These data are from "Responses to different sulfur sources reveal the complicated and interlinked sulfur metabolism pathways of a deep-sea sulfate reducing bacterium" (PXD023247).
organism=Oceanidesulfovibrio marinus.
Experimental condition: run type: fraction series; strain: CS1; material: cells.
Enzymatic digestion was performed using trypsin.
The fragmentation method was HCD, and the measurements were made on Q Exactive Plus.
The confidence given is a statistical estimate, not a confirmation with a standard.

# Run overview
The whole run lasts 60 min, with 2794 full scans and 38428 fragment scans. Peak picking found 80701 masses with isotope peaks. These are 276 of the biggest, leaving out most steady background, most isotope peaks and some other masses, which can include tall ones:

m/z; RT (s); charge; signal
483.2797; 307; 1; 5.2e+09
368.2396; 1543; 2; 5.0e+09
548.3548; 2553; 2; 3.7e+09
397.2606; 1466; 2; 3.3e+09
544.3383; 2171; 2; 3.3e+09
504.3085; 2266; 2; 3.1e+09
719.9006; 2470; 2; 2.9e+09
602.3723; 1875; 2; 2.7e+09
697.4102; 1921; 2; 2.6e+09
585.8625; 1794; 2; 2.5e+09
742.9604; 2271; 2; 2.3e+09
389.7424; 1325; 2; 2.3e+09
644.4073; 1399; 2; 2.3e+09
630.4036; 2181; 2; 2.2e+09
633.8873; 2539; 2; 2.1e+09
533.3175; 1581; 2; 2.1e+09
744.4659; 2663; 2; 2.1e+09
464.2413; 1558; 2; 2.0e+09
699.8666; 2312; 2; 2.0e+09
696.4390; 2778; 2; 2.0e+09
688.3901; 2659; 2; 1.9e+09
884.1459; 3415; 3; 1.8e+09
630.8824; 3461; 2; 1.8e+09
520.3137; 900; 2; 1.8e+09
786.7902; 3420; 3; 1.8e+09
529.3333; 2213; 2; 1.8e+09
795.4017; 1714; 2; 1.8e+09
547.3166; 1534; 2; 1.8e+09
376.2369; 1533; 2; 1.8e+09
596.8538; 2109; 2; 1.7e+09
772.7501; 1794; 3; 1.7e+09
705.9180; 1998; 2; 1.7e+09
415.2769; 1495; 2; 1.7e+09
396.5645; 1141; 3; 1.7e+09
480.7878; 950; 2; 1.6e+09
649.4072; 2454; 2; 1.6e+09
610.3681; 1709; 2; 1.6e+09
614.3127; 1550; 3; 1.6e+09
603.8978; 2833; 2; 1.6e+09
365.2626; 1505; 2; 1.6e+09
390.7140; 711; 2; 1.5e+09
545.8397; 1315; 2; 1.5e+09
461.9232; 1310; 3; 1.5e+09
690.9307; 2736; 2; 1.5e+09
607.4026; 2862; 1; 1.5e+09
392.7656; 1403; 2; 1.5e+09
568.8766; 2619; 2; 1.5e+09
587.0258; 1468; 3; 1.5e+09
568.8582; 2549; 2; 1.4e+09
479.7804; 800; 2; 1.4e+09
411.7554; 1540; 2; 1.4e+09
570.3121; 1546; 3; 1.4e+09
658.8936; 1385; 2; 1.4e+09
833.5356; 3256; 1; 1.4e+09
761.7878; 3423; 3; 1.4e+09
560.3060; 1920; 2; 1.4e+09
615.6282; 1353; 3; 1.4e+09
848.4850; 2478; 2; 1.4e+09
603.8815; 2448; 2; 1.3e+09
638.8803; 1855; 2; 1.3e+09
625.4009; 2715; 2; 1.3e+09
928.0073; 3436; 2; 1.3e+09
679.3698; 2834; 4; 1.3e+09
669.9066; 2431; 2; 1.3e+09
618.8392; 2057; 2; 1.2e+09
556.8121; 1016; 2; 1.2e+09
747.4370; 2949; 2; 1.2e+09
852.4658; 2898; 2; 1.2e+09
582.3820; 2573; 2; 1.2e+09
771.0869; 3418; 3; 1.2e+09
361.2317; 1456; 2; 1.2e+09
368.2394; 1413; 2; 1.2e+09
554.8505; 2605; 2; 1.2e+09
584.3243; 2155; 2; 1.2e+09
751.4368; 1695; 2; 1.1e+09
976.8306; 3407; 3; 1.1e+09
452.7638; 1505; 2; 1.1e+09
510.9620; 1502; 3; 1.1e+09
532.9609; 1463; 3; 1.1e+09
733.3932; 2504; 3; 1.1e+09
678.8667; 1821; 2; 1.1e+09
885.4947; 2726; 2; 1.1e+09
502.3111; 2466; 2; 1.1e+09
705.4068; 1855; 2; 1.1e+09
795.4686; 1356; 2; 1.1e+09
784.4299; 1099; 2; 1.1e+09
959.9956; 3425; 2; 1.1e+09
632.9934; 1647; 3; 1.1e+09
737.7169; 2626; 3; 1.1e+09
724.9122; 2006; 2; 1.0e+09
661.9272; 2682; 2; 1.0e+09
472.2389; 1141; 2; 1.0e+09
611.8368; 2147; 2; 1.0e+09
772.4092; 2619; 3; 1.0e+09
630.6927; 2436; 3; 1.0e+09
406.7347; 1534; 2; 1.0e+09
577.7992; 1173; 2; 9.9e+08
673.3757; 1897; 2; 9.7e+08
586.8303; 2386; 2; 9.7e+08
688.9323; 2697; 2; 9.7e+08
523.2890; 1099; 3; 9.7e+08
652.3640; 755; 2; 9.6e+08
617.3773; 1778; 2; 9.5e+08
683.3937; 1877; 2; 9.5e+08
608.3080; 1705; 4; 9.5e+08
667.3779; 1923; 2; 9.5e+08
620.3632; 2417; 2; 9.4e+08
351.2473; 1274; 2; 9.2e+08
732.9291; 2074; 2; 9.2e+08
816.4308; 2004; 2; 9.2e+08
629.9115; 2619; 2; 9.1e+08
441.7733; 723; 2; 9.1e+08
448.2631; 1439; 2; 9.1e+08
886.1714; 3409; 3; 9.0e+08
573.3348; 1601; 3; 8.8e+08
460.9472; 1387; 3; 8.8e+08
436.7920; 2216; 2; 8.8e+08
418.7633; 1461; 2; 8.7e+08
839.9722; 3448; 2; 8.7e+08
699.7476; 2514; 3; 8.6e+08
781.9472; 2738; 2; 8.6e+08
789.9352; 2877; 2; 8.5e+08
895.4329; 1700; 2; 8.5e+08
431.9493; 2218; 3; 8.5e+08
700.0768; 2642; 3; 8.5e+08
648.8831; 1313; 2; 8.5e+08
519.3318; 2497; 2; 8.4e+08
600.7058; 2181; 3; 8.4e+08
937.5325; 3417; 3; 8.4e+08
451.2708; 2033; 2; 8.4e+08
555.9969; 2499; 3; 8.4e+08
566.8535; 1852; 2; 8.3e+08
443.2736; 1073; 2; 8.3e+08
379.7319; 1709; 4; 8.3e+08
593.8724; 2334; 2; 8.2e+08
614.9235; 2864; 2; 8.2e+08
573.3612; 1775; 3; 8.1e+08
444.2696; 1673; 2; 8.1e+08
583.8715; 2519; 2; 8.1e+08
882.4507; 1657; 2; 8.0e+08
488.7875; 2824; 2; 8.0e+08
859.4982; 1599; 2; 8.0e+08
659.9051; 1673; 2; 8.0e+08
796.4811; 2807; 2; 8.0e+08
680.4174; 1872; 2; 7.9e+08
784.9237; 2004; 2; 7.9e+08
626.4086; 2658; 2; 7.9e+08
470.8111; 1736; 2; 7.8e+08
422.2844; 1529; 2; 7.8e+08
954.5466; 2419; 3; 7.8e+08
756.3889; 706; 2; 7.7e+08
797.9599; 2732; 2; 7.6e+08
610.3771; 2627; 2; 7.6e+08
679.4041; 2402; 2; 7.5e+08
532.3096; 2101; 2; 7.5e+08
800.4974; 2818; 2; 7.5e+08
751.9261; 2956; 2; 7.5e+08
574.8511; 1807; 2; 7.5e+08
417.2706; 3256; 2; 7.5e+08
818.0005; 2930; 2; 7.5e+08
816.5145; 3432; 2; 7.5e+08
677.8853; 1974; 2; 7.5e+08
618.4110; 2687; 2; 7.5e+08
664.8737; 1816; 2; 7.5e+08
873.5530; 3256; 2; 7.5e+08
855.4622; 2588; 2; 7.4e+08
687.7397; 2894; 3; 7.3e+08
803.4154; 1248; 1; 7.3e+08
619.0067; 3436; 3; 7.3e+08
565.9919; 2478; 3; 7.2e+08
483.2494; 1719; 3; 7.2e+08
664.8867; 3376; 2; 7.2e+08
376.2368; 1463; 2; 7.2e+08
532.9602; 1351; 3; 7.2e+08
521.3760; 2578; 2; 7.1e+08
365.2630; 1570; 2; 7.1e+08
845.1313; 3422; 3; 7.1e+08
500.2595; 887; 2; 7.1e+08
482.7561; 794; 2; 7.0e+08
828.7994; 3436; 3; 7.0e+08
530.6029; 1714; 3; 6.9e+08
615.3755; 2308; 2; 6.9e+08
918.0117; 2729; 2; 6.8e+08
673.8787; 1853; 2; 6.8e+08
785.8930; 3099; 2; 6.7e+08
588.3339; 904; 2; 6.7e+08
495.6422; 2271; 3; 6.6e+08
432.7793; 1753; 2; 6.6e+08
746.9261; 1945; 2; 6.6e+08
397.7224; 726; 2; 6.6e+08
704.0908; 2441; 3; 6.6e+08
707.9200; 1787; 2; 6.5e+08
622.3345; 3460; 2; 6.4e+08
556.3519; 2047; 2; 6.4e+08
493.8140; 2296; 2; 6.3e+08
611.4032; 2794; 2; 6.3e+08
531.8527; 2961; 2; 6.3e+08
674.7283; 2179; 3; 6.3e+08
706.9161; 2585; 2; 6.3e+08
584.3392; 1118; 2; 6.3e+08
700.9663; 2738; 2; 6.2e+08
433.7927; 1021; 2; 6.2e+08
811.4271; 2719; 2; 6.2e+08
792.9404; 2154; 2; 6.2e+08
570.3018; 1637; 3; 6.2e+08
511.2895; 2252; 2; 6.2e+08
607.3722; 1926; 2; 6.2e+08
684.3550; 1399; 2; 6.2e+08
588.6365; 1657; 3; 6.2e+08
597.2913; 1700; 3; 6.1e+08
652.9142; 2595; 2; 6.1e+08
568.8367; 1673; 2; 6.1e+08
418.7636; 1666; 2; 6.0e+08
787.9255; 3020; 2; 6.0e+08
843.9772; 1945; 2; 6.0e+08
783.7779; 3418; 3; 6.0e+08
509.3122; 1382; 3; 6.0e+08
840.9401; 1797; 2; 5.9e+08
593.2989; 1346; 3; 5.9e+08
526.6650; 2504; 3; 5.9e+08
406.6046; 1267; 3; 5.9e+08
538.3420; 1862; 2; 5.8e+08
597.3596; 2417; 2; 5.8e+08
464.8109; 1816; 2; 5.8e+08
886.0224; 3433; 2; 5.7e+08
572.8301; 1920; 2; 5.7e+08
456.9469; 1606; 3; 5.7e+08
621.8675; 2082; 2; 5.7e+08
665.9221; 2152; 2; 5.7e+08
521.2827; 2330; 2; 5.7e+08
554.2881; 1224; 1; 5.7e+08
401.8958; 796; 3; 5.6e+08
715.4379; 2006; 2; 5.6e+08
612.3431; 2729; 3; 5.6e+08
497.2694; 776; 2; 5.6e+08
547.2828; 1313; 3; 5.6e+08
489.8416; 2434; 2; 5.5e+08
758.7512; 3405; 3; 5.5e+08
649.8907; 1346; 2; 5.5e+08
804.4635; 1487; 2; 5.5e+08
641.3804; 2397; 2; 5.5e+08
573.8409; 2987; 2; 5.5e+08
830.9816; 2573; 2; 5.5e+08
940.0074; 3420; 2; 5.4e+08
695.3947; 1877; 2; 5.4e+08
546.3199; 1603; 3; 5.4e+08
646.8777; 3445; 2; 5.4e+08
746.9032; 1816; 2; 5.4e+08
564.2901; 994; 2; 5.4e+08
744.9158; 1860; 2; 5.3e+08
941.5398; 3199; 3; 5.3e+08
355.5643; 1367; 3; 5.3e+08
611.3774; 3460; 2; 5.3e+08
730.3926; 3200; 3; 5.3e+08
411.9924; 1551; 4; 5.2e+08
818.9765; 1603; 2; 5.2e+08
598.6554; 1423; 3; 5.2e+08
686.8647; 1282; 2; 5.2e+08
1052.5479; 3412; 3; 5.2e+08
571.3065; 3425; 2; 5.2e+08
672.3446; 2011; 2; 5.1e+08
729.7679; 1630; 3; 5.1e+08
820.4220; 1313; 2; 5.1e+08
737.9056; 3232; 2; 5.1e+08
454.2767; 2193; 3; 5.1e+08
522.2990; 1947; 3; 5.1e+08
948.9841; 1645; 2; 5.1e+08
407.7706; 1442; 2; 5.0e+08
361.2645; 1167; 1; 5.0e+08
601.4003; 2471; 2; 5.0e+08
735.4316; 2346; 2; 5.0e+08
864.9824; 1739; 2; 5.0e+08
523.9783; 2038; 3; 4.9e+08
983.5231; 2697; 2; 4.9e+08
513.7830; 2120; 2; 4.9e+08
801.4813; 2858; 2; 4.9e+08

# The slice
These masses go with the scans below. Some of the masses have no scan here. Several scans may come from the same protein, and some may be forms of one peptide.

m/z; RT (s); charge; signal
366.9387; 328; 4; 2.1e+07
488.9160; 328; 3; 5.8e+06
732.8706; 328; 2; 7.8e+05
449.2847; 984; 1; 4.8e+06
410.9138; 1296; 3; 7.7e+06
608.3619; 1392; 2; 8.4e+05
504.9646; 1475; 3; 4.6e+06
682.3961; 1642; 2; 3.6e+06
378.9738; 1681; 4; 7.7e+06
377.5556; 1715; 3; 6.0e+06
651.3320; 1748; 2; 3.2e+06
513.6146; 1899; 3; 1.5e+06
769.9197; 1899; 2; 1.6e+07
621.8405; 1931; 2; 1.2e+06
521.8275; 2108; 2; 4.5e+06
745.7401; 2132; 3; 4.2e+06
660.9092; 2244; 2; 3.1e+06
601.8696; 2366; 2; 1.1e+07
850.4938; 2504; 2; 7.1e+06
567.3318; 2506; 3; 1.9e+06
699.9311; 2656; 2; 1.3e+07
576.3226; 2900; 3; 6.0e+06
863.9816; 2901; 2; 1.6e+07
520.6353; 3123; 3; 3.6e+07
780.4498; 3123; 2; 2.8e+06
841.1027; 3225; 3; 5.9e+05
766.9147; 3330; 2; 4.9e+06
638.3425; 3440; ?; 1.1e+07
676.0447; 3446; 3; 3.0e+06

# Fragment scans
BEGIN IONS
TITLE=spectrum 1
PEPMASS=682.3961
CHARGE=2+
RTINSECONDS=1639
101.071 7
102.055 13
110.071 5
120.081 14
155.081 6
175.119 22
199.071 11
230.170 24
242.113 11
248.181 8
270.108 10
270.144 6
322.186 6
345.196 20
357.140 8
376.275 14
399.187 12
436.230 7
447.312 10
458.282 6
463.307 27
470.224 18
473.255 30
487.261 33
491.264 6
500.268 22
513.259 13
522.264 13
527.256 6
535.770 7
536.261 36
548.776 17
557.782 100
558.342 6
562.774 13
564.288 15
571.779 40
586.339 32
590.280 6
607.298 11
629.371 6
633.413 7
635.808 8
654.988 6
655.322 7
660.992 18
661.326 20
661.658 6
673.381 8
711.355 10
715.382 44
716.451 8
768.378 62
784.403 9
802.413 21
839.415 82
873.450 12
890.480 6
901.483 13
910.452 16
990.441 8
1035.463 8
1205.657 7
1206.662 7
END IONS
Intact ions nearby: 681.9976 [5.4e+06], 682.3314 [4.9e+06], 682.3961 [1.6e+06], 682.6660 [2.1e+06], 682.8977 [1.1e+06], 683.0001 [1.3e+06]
ID: [TMT6plex]-DLSQIDSK[TMT6plex] (fairly confident)
Peaks accounted for:
m/z 463.307: y2
m/z 230.170: cleaved tag
m/z 345.196: b1
m/z 376.275: y1
m/z 901.483: b6
m/z 101.071: imm. Q
m/z 458.282: b2

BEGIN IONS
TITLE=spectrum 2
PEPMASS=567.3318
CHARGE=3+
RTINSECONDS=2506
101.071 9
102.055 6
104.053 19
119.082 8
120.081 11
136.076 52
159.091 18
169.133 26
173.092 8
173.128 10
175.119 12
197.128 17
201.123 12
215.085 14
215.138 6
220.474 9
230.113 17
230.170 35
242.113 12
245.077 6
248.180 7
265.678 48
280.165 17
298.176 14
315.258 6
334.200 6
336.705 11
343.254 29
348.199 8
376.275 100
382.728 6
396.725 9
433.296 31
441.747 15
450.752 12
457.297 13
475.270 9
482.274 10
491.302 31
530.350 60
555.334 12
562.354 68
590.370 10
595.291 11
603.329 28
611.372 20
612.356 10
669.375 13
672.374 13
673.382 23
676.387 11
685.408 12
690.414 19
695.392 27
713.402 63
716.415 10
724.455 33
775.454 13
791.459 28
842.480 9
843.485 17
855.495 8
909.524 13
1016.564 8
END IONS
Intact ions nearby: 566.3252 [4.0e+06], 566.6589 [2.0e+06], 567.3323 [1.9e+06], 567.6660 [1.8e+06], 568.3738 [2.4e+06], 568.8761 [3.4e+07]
ID: [TMT6plex]-LPDGTPVTQWK[TMT6plex] (confident)
Peaks accounted for:
m/z 376.275: y1
m/z 562.354: y2
m/z 713.402: b5
m/z 230.170: cleaved tag
m/z 343.254: b1
m/z 791.459: y4
m/z 695.392: b5-H2O
m/z 673.382: y3-NH3
m/z 690.414: y3
m/z 159.091: imm. W
m/z 280.165: int. TPV-H2O
m/z 298.176: int. TPV
m/z 909.524: b7
m/z 685.408: a5
m/z 555.334: b3
m/z 612.356: b4
m/z 101.071: imm. Q
m/z 315.258: a1
Probable second peptide in the scan: [TMT6plex]-SSAQITTLYDADELPGK[TMT6plex], 4+, precursor 567.56. Ions: y2 433.296, b3 475.270, y3 530.350, b4 603.329, b5 716.415

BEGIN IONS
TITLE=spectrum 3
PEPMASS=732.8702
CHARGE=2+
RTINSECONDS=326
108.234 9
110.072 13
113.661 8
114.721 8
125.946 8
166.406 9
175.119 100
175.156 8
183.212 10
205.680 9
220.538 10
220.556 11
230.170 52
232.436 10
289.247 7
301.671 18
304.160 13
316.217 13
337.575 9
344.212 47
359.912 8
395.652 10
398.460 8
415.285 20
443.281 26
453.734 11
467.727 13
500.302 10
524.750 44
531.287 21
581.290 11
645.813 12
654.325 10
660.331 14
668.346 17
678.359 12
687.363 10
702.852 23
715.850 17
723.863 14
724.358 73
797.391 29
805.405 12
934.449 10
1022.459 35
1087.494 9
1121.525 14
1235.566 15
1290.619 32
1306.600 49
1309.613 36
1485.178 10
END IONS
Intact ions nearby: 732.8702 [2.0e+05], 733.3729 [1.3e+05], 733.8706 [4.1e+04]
ID: [TMT6plex]-NVGC[Carbamidomethyl]HHNIER (confident)
Peaks accounted for:
m/z 175.119: y1
m/z 724.358: prec-NH3²⁺
m/z 230.170: cleaved tag
m/z 344.212: b1
m/z 524.750: b7²⁺
m/z 1022.459: y8
m/z 1290.619: b9
m/z 797.391: b5
m/z 443.281: b2
m/z 531.287: y4
m/z 415.285: a2
m/z 668.346: y5
m/z 660.331: b4
m/z 1121.525: y9
m/z 723.863: prec-H2O²⁺
m/z 316.217: a1
m/z 304.160: y2
m/z 467.727: b6²⁺
m/z 110.072: imm. H
m/z 645.813: b9²⁺
m/z 805.405: y6
m/z 581.290: b8²⁺
m/z 500.302: b3
m/z 934.449: b6

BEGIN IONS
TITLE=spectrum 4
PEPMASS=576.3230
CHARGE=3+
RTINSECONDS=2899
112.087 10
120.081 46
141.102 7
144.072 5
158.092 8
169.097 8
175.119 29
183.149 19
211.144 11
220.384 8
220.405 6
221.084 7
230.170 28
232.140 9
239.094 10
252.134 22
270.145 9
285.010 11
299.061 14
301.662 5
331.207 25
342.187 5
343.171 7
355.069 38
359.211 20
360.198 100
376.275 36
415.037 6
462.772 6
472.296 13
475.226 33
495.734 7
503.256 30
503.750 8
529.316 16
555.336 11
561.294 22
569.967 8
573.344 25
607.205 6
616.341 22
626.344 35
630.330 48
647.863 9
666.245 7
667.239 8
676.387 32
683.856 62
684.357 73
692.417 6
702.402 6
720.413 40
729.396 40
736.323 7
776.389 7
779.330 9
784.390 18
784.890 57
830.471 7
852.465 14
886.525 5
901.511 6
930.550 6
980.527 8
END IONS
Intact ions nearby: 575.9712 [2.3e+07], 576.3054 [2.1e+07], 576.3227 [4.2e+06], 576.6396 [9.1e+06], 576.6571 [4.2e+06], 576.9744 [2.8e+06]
ID: [TMT6plex]-VDADVPATLLGDVGR (confident)
Peaks accounted for:
m/z 630.330: b4
m/z 729.396: b5
m/z 503.256: y5
m/z 175.119: y1
m/z 230.170: cleaved tag
m/z 331.207: y3
m/z 616.341: y6
m/z 252.134: y5²⁺
m/z 112.087: imm. R-NH3
m/z 270.145: int. PAT
m/z 232.140: y2
m/z 158.092: y1-NH3
m/z 980.527: b8-H2O
m/z 830.471: y8
m/z 901.511: y9

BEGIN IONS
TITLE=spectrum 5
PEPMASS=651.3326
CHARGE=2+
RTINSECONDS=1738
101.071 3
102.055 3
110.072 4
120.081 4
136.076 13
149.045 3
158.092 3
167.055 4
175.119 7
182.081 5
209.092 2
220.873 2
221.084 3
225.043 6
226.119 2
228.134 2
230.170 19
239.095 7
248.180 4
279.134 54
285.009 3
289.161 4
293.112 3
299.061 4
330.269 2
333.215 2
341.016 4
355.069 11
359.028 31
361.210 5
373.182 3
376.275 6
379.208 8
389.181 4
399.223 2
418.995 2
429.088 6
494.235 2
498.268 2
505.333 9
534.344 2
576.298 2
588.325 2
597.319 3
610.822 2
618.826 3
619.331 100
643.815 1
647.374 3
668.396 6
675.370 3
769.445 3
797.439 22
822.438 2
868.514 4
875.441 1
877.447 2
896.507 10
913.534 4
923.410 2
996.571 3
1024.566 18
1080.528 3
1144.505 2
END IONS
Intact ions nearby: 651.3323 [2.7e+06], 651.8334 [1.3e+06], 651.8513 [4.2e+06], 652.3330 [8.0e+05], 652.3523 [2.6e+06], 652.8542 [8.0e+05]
ID: [TMT6plex]-MNTVFTM[Oxidation]GR (fairly confident)
Peaks accounted for:
m/z 619.331: prec-CH4SO²⁺
m/z 230.170: cleaved tag
m/z 175.119: y1
m/z 361.210: b1
m/z 120.081: imm. F
m/z 647.374: a4
m/z 675.370: b4
m/z 158.092: y1-NH3
m/z 822.438: b5
m/z 333.215: a1
m/z 877.447: y8-CH4SO
m/z 576.298: b3

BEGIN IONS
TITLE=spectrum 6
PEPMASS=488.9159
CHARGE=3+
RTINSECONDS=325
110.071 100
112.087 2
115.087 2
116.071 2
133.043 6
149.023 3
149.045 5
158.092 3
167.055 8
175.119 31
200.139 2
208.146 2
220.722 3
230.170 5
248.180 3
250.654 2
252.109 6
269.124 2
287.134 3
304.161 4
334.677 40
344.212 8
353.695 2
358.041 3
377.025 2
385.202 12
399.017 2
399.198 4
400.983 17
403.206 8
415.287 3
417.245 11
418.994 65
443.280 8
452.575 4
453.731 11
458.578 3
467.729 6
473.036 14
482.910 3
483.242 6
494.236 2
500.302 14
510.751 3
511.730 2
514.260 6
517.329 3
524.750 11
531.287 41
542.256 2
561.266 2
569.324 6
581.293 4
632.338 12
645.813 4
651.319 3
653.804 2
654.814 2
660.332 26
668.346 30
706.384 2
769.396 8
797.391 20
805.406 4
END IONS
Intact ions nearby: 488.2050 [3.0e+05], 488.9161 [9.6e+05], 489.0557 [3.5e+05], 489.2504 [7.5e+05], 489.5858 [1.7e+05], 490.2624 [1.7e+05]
Same neutral mass as scan 3, in a different charge state and at about the same time. The peaks in common include scan 3's b7²⁺, b8²⁺, b9²⁺, y1, y2, y4, y5 and y6.
ID: [TMT6plex]-NVGC[Carbamidomethyl]HHNIER (confident)
Peaks accounted for:
m/z 110.071: imm. H
m/z 531.287: y4
m/z 334.677: y5²⁺
m/z 175.119: y1
m/z 668.346: y5
m/z 660.332: b4
m/z 797.391: b5
m/z 500.302: b3
m/z 632.338: a4
m/z 524.750: b7²⁺
m/z 417.245: y3
m/z 769.396: a5
m/z 403.206: y6²⁺
m/z 344.212: b1
m/z 443.280: b2
m/z 483.242: prec-NH3³⁺
m/z 133.043: imm. C(cam)
m/z 514.260: y4-NH3
m/z 252.109: int. HN
m/z 467.729: b6²⁺
m/z 230.170: cleaved tag
m/z 304.161: y2
m/z 805.406: y6
m/z 399.198: b5²⁺
m/z 581.293: b8²⁺
m/z 645.813: b9²⁺
m/z 158.092: y1-NH3
m/z 482.910: prec-H2O³⁺
m/z 415.287: a2
m/z 287.134: y2-NH3
m/z 651.319: y5-NH3
m/z 112.087: imm. R-NH3
m/z 494.236: int. HNIE
m/z 511.730: y8²⁺
m/z 561.266: y9²⁺

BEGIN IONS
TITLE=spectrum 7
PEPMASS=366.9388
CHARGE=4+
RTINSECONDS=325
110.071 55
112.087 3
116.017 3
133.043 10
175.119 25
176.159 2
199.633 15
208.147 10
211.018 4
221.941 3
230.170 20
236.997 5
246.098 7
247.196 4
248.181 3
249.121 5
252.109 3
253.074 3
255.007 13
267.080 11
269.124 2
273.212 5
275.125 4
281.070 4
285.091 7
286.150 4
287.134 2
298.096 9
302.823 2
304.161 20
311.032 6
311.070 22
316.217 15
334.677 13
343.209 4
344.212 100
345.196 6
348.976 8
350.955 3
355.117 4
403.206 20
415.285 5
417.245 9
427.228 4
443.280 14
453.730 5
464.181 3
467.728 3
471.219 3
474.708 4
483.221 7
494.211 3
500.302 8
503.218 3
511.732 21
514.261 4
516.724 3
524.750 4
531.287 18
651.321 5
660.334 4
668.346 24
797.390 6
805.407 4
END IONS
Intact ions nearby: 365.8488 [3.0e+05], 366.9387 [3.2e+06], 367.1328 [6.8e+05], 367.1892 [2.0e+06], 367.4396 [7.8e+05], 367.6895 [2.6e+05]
The same neutral mass as scan 6, at another charge and at about the same time. The peaks in common include that scan's y2, y3, y4, y5, y5²⁺, y6, y6²⁺ and y8²⁺.
ID: [TMT6plex]-NVGC[Carbamidomethyl]HHNIER (confident)
Peaks accounted for:
m/z 344.212: b1
m/z 110.071: imm. H
m/z 175.119: y1
m/z 668.346: y5
m/z 511.732: y8²⁺
m/z 403.206: y6²⁺
m/z 304.161: y2
m/z 230.170: cleaved tag
m/z 531.287: y4
m/z 316.217: a1
m/z 443.280: b2
m/z 334.677: y5²⁺
m/z 133.043: imm. C(cam)
m/z 298.096: int. C[Carbamidomethyl]H
m/z 417.245: y3
m/z 500.302: b3
m/z 483.221: y7²⁺
m/z 797.390: b5
m/z 651.321: y5-NH3
m/z 415.285: a2
m/z 474.708: y7-NH3²⁺
m/z 286.150: y2-H2O
m/z 514.261: y4-NH3
m/z 660.334: b4
m/z 275.125: int. HH
m/z 355.117: int. GC[Carbamidomethyl]H
m/z 805.407: y6
m/z 524.750: b7²⁺
m/z 252.109: int. HN
m/z 503.218: y8-NH3²⁺
m/z 467.728: b6²⁺
m/z 112.087: imm. R-NH3
m/z 287.134: y2-NH3

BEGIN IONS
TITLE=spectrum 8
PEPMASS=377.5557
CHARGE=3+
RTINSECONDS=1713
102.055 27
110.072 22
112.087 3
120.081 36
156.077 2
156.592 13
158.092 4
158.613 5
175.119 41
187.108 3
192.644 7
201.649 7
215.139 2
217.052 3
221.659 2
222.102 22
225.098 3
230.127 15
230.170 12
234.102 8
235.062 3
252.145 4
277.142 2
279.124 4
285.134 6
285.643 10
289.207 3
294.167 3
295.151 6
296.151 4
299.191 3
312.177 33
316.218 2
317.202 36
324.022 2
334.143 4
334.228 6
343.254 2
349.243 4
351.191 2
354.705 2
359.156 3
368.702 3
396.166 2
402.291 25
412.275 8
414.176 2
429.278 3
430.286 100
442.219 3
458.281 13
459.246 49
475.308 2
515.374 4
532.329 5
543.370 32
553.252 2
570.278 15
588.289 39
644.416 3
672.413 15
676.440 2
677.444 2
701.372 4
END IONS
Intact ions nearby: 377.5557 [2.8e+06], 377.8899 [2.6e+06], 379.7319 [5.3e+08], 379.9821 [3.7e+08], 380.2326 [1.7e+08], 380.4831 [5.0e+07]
ID: [TMT6plex]-SILEFHR (confident)
Peaks accounted for:
m/z 430.286: b2
m/z 459.246: y3
m/z 175.119: y1
m/z 588.289: y4
m/z 120.081: imm. F
m/z 317.202: b1
m/z 312.177: y2
m/z 543.370: b3
m/z 102.055: imm. E
m/z 402.291: a2
m/z 110.072: imm. H
m/z 230.127: y3²⁺
m/z 672.413: b4
m/z 570.278: y4-H2O
m/z 156.592: y2²⁺
m/z 230.170: cleaved tag
m/z 285.643: y4-H2O²⁺
m/z 412.275: b2-H2O
m/z 295.151: y2-NH3
m/z 285.134: int. FH
m/z 158.092: y1-NH3
m/z 701.372: y5
m/z 515.374: a3
m/z 289.207: a1
m/z 294.167: y2-H2O
m/z 644.416: a4
m/z 442.219: y3-NH3
m/z 112.087: imm. R-NH3
m/z 396.166: int. EFH-H2O
m/z 414.176: int. EFH
m/z 351.191: y5²⁺

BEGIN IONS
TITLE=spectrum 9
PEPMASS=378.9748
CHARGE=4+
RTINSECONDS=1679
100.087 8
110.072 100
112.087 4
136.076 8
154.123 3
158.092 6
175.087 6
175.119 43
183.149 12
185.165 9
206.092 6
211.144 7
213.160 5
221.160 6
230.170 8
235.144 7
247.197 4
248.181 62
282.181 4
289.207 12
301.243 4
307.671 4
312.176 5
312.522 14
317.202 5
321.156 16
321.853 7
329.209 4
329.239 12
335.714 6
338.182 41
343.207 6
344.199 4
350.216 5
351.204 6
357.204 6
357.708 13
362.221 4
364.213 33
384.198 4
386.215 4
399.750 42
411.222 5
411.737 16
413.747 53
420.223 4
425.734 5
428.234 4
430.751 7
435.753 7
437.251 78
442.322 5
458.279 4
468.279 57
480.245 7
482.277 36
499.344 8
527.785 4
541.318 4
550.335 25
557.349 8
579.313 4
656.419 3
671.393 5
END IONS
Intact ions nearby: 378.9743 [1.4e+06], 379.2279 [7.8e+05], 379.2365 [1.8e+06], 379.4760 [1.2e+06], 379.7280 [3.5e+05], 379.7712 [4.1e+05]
ID: [TMT6plex]-LSQEIEAHK[TMT6plex] (tentative)
Peaks accounted for:
m/z 110.072: imm. H
m/z 413.747: y5²⁺
m/z 230.170: cleaved tag
m/z 357.204: y4²⁺
m/z 541.318: b3-NH3

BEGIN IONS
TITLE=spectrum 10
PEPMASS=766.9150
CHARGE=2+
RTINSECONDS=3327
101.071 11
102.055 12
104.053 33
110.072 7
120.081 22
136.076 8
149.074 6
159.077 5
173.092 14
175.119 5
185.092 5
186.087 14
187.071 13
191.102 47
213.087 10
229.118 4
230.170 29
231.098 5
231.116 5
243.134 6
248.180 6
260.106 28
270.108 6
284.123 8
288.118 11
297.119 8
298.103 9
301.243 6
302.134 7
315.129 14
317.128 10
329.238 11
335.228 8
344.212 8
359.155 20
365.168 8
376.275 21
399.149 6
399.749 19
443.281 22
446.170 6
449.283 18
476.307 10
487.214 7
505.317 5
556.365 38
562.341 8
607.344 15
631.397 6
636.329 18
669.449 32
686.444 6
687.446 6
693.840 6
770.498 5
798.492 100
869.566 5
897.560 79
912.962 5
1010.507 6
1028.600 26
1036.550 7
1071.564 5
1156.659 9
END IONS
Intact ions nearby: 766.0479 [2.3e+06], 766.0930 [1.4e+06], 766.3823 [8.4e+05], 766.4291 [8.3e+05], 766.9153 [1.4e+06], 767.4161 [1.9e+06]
ID: [TMT6plex]-NVLLEVMQGETA (confident)
Peaks accounted for:
m/z 798.492: b5
m/z 897.560: b6
m/z 191.102: y2
m/z 556.365: b3
m/z 104.053: imm. M
m/z 669.449: b4
m/z 230.170: cleaved tag
m/z 260.106: int. MQ
m/z 1028.600: b7
m/z 443.281: b2
m/z 359.155: y4-H2O
m/z 186.087: int. QG
m/z 315.129: int. QGE
m/z 173.092: y2-H2O
m/z 187.071: int. GE
m/z 102.055: imm. E
m/z 288.118: int. GET
m/z 101.071: imm. Q
m/z 213.087: int. ET-H2O
m/z 317.128: int. MQG
m/z 1156.659: b8
m/z 344.212: b1
m/z 297.119: int. QGE-H2O
m/z 487.214: y5-H2O
m/z 302.134: y3-H2O
m/z 243.134: int. LE
m/z 446.170: int. MQGE
m/z 270.108: int. GET-H2O
m/z 231.098: int. ET
m/z 869.566: a6
m/z 231.116: int. VM
m/z 770.498: a5
m/z 159.077: int. GE-CO
m/z 229.118: int. EV

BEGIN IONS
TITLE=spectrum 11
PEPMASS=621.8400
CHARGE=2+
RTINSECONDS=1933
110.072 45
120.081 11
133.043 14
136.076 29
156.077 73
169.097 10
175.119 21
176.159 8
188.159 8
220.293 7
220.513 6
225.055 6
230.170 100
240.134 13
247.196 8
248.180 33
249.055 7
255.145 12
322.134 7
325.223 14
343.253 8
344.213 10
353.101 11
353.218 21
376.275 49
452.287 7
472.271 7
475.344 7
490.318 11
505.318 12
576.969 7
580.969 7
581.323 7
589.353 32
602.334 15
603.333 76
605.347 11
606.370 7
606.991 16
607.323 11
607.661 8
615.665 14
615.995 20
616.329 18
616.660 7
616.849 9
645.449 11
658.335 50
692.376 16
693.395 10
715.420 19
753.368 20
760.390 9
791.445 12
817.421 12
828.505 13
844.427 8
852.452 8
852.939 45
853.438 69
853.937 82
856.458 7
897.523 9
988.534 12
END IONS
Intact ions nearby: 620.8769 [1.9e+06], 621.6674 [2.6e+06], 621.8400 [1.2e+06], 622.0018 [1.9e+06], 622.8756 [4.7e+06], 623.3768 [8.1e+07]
ID: [TMT6plex]-TEAALLC[Carbamidomethyl]VH (leaning)
Peaks accounted for:
m/z 230.170: cleaved tag
m/z 156.077: y1
m/z 110.072: imm. H
m/z 715.420: b5
m/z 602.334: b4
m/z 133.043: imm. C(cam)
m/z 828.505: b6
m/z 255.145: y2
m/z 988.534: b7

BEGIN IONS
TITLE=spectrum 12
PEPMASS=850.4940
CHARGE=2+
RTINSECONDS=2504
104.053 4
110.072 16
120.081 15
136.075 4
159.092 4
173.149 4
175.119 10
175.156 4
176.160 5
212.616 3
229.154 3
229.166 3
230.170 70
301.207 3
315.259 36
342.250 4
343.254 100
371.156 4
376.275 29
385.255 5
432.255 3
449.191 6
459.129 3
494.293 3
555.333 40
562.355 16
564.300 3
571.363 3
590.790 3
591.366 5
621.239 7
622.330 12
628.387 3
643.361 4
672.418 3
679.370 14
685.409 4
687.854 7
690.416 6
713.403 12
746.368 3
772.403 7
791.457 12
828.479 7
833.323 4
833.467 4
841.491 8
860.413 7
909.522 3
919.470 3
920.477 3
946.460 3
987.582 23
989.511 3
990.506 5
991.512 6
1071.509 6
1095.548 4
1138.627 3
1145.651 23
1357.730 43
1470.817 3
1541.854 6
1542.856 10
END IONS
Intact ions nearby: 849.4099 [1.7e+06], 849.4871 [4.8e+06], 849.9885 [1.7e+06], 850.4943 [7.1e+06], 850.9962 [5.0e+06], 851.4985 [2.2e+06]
Same neutral mass as scan 2, at another charge and at about the same time. Recurring here: scan 2's b1, b3, b5, b7, y1, y2, y3 and y4.
ID: [TMT6plex]-LPDGTPVTQWK[TMT6plex] (confident)
Peaks accounted for:
m/z 343.254: b1
m/z 230.170: cleaved tag
m/z 1357.730: y10
m/z 555.333: b3
m/z 315.259: a1
m/z 376.275: y1
m/z 987.582: y6
m/z 1145.651: y8
m/z 562.355: y2
m/z 679.370: y10²⁺
m/z 791.457: y4
m/z 713.403: b5
m/z 622.330: y9-NH3²⁺
m/z 841.491: prec-H2O²⁺
m/z 690.416: y3
m/z 159.092: imm. W
m/z 371.156: int. PDGT
m/z 685.409: a5
m/z 494.293: y6²⁺
m/z 1138.627: b9
m/z 909.522: b7

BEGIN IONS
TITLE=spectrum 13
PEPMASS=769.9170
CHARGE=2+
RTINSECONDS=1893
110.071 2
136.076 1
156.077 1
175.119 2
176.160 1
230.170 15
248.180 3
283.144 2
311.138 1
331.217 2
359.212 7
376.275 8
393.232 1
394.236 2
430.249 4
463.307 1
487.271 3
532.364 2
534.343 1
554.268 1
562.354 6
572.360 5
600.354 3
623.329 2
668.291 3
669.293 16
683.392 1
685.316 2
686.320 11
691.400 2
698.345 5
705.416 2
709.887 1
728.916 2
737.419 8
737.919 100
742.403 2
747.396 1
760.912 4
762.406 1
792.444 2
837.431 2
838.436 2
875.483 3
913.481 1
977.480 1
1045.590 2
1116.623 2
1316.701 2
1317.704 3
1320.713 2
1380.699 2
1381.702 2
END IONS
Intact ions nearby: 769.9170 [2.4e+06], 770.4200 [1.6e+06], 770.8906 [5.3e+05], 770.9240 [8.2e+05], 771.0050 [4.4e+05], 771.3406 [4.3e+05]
ID: [TMT6plex]-EAGIM[Oxidation]TEWK[TMT6plex] (confident)
Peaks accounted for:
m/z 737.919: prec-CH4SO²⁺
m/z 230.170: cleaved tag
m/z 376.275: y1
m/z 359.212: b1
m/z 562.354: y2
m/z 572.360: a4
m/z 430.249: b2
m/z 760.912: prec-H2O²⁺
m/z 600.354: b4
m/z 487.271: b3
m/z 875.483: y5-CH4SO
m/z 1116.623: y8-CH4SO
m/z 691.400: y3
m/z 331.217: a1
m/z 792.444: y4
m/z 1045.590: y7-CH4SO
m/z 913.481: b7-CH4SO
m/z 977.480: b7
m/z 747.396: b5
m/z 683.392: b5-CH4SO

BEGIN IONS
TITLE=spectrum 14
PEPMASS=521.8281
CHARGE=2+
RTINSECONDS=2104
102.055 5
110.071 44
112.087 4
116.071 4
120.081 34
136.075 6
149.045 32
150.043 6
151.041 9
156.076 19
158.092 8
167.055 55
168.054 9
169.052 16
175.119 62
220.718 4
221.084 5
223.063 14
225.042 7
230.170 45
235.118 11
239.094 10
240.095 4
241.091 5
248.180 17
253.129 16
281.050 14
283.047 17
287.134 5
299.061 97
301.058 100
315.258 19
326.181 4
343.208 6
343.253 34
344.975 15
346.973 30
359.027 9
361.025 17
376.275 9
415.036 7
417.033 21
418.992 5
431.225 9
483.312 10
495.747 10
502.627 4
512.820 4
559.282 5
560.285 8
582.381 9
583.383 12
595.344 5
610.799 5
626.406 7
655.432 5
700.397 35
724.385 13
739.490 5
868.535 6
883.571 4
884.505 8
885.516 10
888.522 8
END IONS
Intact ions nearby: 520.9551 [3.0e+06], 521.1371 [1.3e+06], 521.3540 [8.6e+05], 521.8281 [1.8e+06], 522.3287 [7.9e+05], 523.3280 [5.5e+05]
ID: [TMT6plex]-LPVSLER (tentative)
Peaks accounted for:
m/z 175.119: y1
m/z 230.170: cleaved tag
m/z 700.397: y6
m/z 343.253: b1
m/z 315.258: a1
m/z 158.092: y1-NH3
m/z 626.406: b4
m/z 868.535: b6
m/z 102.055: imm. E
m/z 739.490: b5
m/z 287.134: y2-NH3
m/z 512.820: prec-H2O²⁺
m/z 112.087: imm. R-NH3

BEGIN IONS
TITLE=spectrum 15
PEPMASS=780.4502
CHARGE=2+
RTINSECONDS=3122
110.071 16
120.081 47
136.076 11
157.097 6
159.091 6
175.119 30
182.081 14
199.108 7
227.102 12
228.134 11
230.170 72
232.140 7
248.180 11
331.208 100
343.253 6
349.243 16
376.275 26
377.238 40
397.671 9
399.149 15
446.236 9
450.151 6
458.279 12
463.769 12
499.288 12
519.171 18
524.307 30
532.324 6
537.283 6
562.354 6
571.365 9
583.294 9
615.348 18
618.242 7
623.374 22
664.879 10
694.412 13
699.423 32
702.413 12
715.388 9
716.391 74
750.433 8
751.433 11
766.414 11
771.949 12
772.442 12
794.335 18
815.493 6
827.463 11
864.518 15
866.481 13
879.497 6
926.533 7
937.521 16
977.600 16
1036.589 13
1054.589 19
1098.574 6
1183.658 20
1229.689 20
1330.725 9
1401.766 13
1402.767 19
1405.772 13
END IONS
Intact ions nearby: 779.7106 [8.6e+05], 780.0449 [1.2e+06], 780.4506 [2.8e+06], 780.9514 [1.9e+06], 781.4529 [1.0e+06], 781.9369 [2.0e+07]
ID: [TMT6plex]-FFVAGLLHDVGR (confident)
Peaks accounted for:
m/z 331.208: y3
m/z 230.170: cleaved tag
m/z 120.081: imm. F
m/z 377.238: b1
m/z 175.119: y1
m/z 524.307: b2
m/z 623.374: b3
m/z 1229.689: b9
m/z 1183.658: y11
m/z 615.348: b9²⁺
m/z 110.071: imm. H
m/z 937.521: y9
m/z 977.600: b7
m/z 349.243: a1
m/z 864.518: b6
m/z 866.481: y8
m/z 1036.589: y10
m/z 694.412: b4
m/z 751.433: b5
m/z 228.134: int. VAG
m/z 664.879: b10²⁺
m/z 583.294: y5
m/z 446.236: y4
m/z 232.140: y2
m/z 157.097: int. VG

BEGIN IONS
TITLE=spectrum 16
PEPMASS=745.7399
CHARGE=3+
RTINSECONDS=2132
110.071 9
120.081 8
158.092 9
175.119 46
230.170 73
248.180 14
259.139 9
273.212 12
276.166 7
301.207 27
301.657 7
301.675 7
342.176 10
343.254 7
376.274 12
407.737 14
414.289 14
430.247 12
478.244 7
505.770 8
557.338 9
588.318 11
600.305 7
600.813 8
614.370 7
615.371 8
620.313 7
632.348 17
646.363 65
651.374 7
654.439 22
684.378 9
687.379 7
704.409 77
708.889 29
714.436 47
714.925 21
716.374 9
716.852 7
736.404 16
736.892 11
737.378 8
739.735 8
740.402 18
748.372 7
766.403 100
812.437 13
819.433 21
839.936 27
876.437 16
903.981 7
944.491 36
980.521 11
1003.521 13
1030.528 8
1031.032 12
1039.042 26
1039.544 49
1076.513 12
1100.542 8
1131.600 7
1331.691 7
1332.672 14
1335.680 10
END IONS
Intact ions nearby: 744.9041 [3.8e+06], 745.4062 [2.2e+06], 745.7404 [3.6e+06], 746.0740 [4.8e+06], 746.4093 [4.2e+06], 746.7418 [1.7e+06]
ID: [TMT6plex]-AESAQLDK[TMT6plex]DDFPLATR (confident)
Peaks accounted for:
m/z 766.403: b10²⁺
m/z 704.409: y6
m/z 230.170: cleaved tag
m/z 646.363: y9²⁺
m/z 714.436: int. QLDK[TMT6plex]
m/z 175.119: y1
m/z 944.491: b7
m/z 708.889: b9²⁺
m/z 301.207: b1
m/z 839.936: b11²⁺
m/z 819.433: y7
m/z 812.437: b6-NH3
m/z 273.212: a1
m/z 430.247: b2
m/z 588.318: b4
m/z 980.521: b14²⁺
m/z 158.092: y1-NH3
m/z 557.338: y5
m/z 259.139: y2-NH3
m/z 716.374: b5
m/z 739.735: prec-H2O³⁺
m/z 120.081: imm. F
m/z 276.166: y2
m/z 687.379: y6-NH3
m/z 651.374: b8²⁺
Probable second peptide in the scan: [TMT6plex]-LTPIC[Carbamidomethyl]GC[Carbamidomethyl]SVAAGAGAAAGM[Oxidation]VR, 3+, precursor 745.71. Ions: y4 478.244, y6 620.313, b4 654.439, y8 748.372, y10 876.437

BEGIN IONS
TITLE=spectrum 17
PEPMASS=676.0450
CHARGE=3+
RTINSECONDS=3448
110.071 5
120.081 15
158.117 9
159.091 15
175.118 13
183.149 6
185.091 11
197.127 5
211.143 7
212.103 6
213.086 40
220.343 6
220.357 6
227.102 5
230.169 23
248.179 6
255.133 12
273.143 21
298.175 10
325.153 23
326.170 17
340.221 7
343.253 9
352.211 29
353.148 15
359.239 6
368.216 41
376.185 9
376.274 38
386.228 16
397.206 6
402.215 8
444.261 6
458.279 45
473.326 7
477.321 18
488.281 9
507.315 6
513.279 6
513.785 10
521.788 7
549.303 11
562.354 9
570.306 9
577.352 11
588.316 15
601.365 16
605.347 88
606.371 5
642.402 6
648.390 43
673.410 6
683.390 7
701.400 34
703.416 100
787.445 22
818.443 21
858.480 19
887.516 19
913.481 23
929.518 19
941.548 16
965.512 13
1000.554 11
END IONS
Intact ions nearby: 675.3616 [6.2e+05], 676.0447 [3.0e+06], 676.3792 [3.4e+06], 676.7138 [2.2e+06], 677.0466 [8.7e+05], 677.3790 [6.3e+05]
ID: [TMT6plex]-GDVSLPDLAAAWLELAR (confident)
Peaks accounted for:
m/z 701.400: b5
m/z 230.169: cleaved tag
m/z 913.481: b7
m/z 787.445: y6
m/z 858.480: y7
m/z 929.518: y8
m/z 326.170: int. LPD
m/z 601.365: y5
m/z 159.091: imm. W
m/z 588.316: b4
m/z 175.118: y1
m/z 1000.554: y9
m/z 298.175: int. SLP
m/z 488.281: y4
m/z 570.306: b4-H2O
m/z 402.215: b2
m/z 683.390: b5-H2O
m/z 359.239: y3
m/z 397.206: int. PDLA
m/z 673.410: a5

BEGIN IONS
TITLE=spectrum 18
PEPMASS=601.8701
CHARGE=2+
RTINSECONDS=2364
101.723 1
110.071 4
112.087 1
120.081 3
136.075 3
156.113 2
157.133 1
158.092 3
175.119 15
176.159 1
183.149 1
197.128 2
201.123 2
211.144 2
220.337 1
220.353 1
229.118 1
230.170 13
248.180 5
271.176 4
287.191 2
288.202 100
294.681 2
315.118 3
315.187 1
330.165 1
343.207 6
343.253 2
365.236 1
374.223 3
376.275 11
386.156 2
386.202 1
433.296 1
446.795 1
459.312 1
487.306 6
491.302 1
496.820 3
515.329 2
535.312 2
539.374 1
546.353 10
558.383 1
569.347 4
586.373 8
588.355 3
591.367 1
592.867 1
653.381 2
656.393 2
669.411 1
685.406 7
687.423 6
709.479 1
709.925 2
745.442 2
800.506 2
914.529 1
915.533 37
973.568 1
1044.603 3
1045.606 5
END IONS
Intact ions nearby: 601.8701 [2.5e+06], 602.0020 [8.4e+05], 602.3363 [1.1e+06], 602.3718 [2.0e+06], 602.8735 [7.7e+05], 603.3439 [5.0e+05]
ID: [TMT6plex]-GSLVTIDLR (confident)
Peaks accounted for:
m/z 288.202: y2
m/z 915.533: b7
m/z 175.119: y1
m/z 230.170: cleaved tag
m/z 586.373: b4
m/z 687.423: b5
m/z 487.306: b3
m/z 271.176: y2-NH3
m/z 158.092: y1-NH3
m/z 374.223: b2
m/z 800.506: b6
m/z 287.191: b1
m/z 201.123: int. SL
m/z 592.867: prec-H2O²⁺
m/z 558.383: a4
m/z 459.312: a3
m/z 229.118: int. ID
m/z 330.165: int. TID
m/z 669.411: b5-H2O
m/z 386.202: y3-NH3
m/z 112.087: imm. R-NH3

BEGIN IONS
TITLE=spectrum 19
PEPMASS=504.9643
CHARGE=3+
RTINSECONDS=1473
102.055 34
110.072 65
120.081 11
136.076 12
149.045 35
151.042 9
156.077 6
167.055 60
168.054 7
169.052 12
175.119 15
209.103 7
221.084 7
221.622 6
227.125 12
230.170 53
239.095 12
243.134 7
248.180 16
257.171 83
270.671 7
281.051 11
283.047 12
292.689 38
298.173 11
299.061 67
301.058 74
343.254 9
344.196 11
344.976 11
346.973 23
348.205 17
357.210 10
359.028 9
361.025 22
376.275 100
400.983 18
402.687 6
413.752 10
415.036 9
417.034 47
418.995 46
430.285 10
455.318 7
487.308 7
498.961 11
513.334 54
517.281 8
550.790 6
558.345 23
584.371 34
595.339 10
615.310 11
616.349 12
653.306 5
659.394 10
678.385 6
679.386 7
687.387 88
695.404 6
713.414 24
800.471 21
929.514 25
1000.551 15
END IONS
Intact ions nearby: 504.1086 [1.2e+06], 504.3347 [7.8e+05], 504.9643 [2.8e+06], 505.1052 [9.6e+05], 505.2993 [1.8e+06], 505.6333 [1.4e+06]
ID: [TMT6plex]-LSQEIEAHK[TMT6plex] (confident)
Peaks accounted for:
m/z 376.275: y1
m/z 687.387: b4
m/z 257.171: y2²⁺
m/z 110.072: imm. H
m/z 513.334: y2
m/z 230.170: cleaved tag
m/z 292.689: y3²⁺
m/z 102.055: imm. E
m/z 584.371: y3
m/z 929.514: b6
m/z 713.414: y4
m/z 558.345: b3
m/z 800.471: b5
m/z 348.205: y4-H2O²⁺
m/z 1000.551: b7
m/z 498.961: prec-H2O³⁺
m/z 357.210: y4²⁺
m/z 413.752: y5²⁺
m/z 659.394: a4
m/z 430.285: b2
m/z 343.254: b1
m/z 209.103: int. AH
m/z 243.134: int. EI
m/z 695.404: y4-H2O

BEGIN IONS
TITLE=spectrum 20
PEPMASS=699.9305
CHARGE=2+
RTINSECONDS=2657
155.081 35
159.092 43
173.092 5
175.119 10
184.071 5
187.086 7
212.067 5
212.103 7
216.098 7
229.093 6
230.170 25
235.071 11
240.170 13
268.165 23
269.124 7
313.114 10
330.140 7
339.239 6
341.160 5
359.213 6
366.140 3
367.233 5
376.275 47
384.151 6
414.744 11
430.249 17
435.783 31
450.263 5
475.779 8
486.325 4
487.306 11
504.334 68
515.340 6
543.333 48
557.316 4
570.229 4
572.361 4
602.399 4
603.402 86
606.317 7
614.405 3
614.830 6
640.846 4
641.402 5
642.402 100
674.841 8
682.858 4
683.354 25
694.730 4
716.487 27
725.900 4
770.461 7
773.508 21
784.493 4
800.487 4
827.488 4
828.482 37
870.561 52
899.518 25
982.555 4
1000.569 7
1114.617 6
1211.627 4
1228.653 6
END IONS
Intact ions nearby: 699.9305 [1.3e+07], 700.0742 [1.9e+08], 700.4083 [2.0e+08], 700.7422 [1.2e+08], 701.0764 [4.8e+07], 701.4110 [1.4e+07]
ID: unidentified
Some peaks fit a peptide that may have been co-isolated: [TMT6plex]-EAIVWATNNPGIVQK[TMT6plex], 3+, precursor 700.07. Ions: y1 376.275, b2 430.249, y2 504.334, b3 543.333, y3 603.402, b4 642.402, y4 716.487, y5 773.508, b5 828.482, y6 870.561, b6 899.518, b7 1000.569, b8 1114.617, b9 1228.653

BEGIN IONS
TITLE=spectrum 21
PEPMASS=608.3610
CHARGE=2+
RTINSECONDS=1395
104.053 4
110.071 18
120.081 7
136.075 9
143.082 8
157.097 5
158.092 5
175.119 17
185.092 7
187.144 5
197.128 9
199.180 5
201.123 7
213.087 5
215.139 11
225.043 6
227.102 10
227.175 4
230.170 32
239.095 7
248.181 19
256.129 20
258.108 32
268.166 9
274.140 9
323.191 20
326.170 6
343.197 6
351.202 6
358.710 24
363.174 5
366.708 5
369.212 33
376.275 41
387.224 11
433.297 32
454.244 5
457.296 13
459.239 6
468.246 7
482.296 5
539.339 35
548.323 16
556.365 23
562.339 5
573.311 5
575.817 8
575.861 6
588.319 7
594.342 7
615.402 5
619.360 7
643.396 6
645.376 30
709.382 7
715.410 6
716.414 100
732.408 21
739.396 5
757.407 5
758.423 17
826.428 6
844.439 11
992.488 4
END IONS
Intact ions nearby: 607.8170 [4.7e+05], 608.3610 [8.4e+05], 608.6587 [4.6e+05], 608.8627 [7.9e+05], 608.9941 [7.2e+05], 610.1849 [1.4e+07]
ID: ITATLPGGEK[TMT6plex] (confident)
Peaks accounted for:
m/z 716.414: y5
m/z 376.275: y1
m/z 369.212: b4-H2O
m/z 230.170: cleaved tag
m/z 358.710: y5²⁺
m/z 256.129: int. TAT-H2O
m/z 387.224: b4
m/z 215.139: b2
m/z 268.166: b3-H2O
m/z 274.140: int. TAT
m/z 197.128: b2-H2O
m/z 619.360: y4
m/z 482.296: b5-H2O
m/z 562.339: y3
m/z 187.144: a2

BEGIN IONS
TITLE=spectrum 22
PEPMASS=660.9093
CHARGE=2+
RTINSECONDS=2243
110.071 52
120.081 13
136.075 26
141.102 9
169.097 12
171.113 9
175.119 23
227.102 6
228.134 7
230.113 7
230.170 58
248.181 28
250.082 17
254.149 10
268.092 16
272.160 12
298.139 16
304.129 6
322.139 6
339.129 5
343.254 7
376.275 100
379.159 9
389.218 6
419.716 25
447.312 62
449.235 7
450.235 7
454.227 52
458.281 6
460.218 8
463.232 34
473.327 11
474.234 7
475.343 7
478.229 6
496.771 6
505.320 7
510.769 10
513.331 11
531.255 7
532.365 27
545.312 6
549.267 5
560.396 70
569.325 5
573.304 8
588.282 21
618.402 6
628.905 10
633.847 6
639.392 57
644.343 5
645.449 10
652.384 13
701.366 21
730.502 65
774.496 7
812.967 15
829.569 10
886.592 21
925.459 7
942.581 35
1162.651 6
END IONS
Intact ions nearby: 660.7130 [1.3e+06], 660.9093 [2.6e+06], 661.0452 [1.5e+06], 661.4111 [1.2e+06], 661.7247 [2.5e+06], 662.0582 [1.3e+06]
ID: IGTYGVAVLAK[TMT6plex] (confident)
Peaks accounted for:
m/z 376.275: y1
m/z 560.396: y3
m/z 730.502: y5
m/z 447.312: y2
m/z 230.170: cleaved tag
m/z 136.075: imm. Y
m/z 886.592: y7
m/z 272.160: b3
m/z 254.149: b3-H2O
m/z 829.569: y6
m/z 171.113: b2
m/z 379.159: int. GTYG
m/z 573.304: b6-H2O
m/z 228.134: int. GVA
m/z 474.234: b5-H2O
m/z 322.139: int. GTY
m/z 304.129: int. GTY-H2O
m/z 644.343: b7-H2O

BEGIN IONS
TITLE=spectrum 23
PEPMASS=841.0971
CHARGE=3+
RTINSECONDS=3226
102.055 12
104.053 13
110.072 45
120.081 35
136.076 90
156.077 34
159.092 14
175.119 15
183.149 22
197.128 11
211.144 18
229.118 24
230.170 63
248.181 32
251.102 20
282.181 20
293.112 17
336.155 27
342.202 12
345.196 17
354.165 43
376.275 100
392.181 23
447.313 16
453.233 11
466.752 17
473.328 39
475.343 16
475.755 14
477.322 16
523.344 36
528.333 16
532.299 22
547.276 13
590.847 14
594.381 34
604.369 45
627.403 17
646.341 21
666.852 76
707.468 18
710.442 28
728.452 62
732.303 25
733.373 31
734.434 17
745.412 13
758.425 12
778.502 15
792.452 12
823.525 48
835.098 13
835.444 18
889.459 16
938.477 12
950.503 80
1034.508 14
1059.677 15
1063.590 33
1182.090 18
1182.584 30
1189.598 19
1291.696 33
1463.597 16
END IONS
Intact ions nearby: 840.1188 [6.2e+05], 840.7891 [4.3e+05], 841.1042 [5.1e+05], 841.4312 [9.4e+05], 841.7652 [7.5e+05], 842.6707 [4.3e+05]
ID: no reliable match

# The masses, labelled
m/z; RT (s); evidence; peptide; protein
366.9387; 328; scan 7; [TMT6plex]-NVGC[Carbamidomethyl]HHNIER; HDOD domain-containing protein (A0A6P1ZI06)
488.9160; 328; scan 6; [TMT6plex]-NVGC[Carbamidomethyl]HHNIER; HDOD domain-containing protein (A0A6P1ZI06)
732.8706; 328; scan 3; [TMT6plex]-NVGC[Carbamidomethyl]HHNIER; HDOD domain-containing protein (A0A6P1ZI06)
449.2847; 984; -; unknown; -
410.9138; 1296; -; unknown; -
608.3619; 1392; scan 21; ITATLPGGEK[TMT6plex]; Aminopeptidase (A0A6P1ZL25)
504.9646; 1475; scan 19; [TMT6plex]-LSQEIEAHK[TMT6plex]; Sensory/regulatory protein RpfC (A0A6P1ZGN2)
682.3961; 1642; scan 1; [TMT6plex]-DLSQIDSK[TMT6plex]; HDOD domain-containing protein (A0A6P1ZI06)
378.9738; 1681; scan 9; [TMT6plex]-LSQEIEAHK[TMT6plex] (only a guess); Sensory/regulatory protein RpfC (A0A6P1ZGN2), if the peptide is right
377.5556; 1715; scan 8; [TMT6plex]-SILEFHR; Sensory/regulatory protein RpfC (A0A6P1ZGN2)
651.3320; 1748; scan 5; [TMT6plex]-MNTVFTM[Oxidation]GR; Exopolyphosphatase (A0A6P1ZKI2)
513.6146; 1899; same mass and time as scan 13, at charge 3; [TMT6plex]-EAGIM[Oxidation]TEWK[TMT6plex]; Exopolyphosphatase (A0A6P1ZKI2)
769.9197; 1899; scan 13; [TMT6plex]-EAGIM[Oxidation]TEWK[TMT6plex]; Exopolyphosphatase (A0A6P1ZKI2)
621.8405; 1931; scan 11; [TMT6plex]-TEAALLC[Carbamidomethyl]VH (uncertain); cas3, if the peptide is right
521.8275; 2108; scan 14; [TMT6plex]-LPVSLER (uncertain); HDOD domain-containing protein (A0A6P1ZI06), if the peptide is right
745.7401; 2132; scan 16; [TMT6plex]-AESAQLDK[TMT6plex]DDFPLATR; cas3
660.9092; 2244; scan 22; IGTYGVAVLAK[TMT6plex]; mtnA
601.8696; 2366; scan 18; [TMT6plex]-GSLVTIDLR; Exopolyphosphatase (A0A6P1ZKI2)
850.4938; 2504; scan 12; [TMT6plex]-LPDGTPVTQWK[TMT6plex]; Aminopeptidase (A0A6P1ZL25)
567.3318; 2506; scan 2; [TMT6plex]-LPDGTPVTQWK[TMT6plex]; Aminopeptidase (A0A6P1ZL25)
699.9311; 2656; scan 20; unknown; -
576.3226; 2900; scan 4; [TMT6plex]-VDADVPATLLGDVGR; Sensory/regulatory protein RpfC (A0A6P1ZGN2)
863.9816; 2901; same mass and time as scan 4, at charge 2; [TMT6plex]-VDADVPATLLGDVGR; Sensory/regulatory protein RpfC (A0A6P1ZGN2)
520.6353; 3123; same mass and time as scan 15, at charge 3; [TMT6plex]-FFVAGLLHDVGR; HDOD domain-containing protein (A0A6P1ZI06)
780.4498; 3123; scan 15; [TMT6plex]-FFVAGLLHDVGR; HDOD domain-containing protein (A0A6P1ZI06)
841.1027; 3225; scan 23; unknown; -
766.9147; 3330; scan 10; [TMT6plex]-NVLLEVMQGETA; Sensory/regulatory protein RpfC (A0A6P1ZGN2)
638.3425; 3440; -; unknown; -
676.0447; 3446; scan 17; [TMT6plex]-GDVSLPDLAAAWLELAR; mtnA

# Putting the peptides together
- Scans 1, 3, 6, 7 and 15: 3 peptides of HDOD domain-containing protein (DQK91_14645, A0A6P1ZI06). These scans cover residues 102-109, 311-322 and 379-388 of its 458 residues. Scan 14 may belong here too.
- Scans 2, 12 and 21: 2 peptides of Aminopeptidase (DQK91_10095, A0A6P1ZL25). These scans cover residues 174-184 and 379-388 of its 399 residues.
- Scans 4, 8, 10 and 19: 4 peptides of Sensory/regulatory protein RpfC (DQK91_09540, A0A6P1ZGN2). These scans cover residues 158-164, 180-188, 570-584 and 830-841 of its 841 residues. Scan 9 may belong here too.
- Scans 5, 13 and 18: 3 peptides of Exopolyphosphatase (DQK91_06970, A0A6P1ZKI2). These scans cover residues 20-28, 205-213 and 246-254 of its 306 residues.
- Scans 17 and 22: 2 peptides of Methylthioribose-1-phosphate isomerase (mtnA, A0A6P1ZH20). These scans cover residues 113-129 and 252-262 of its 352 residues.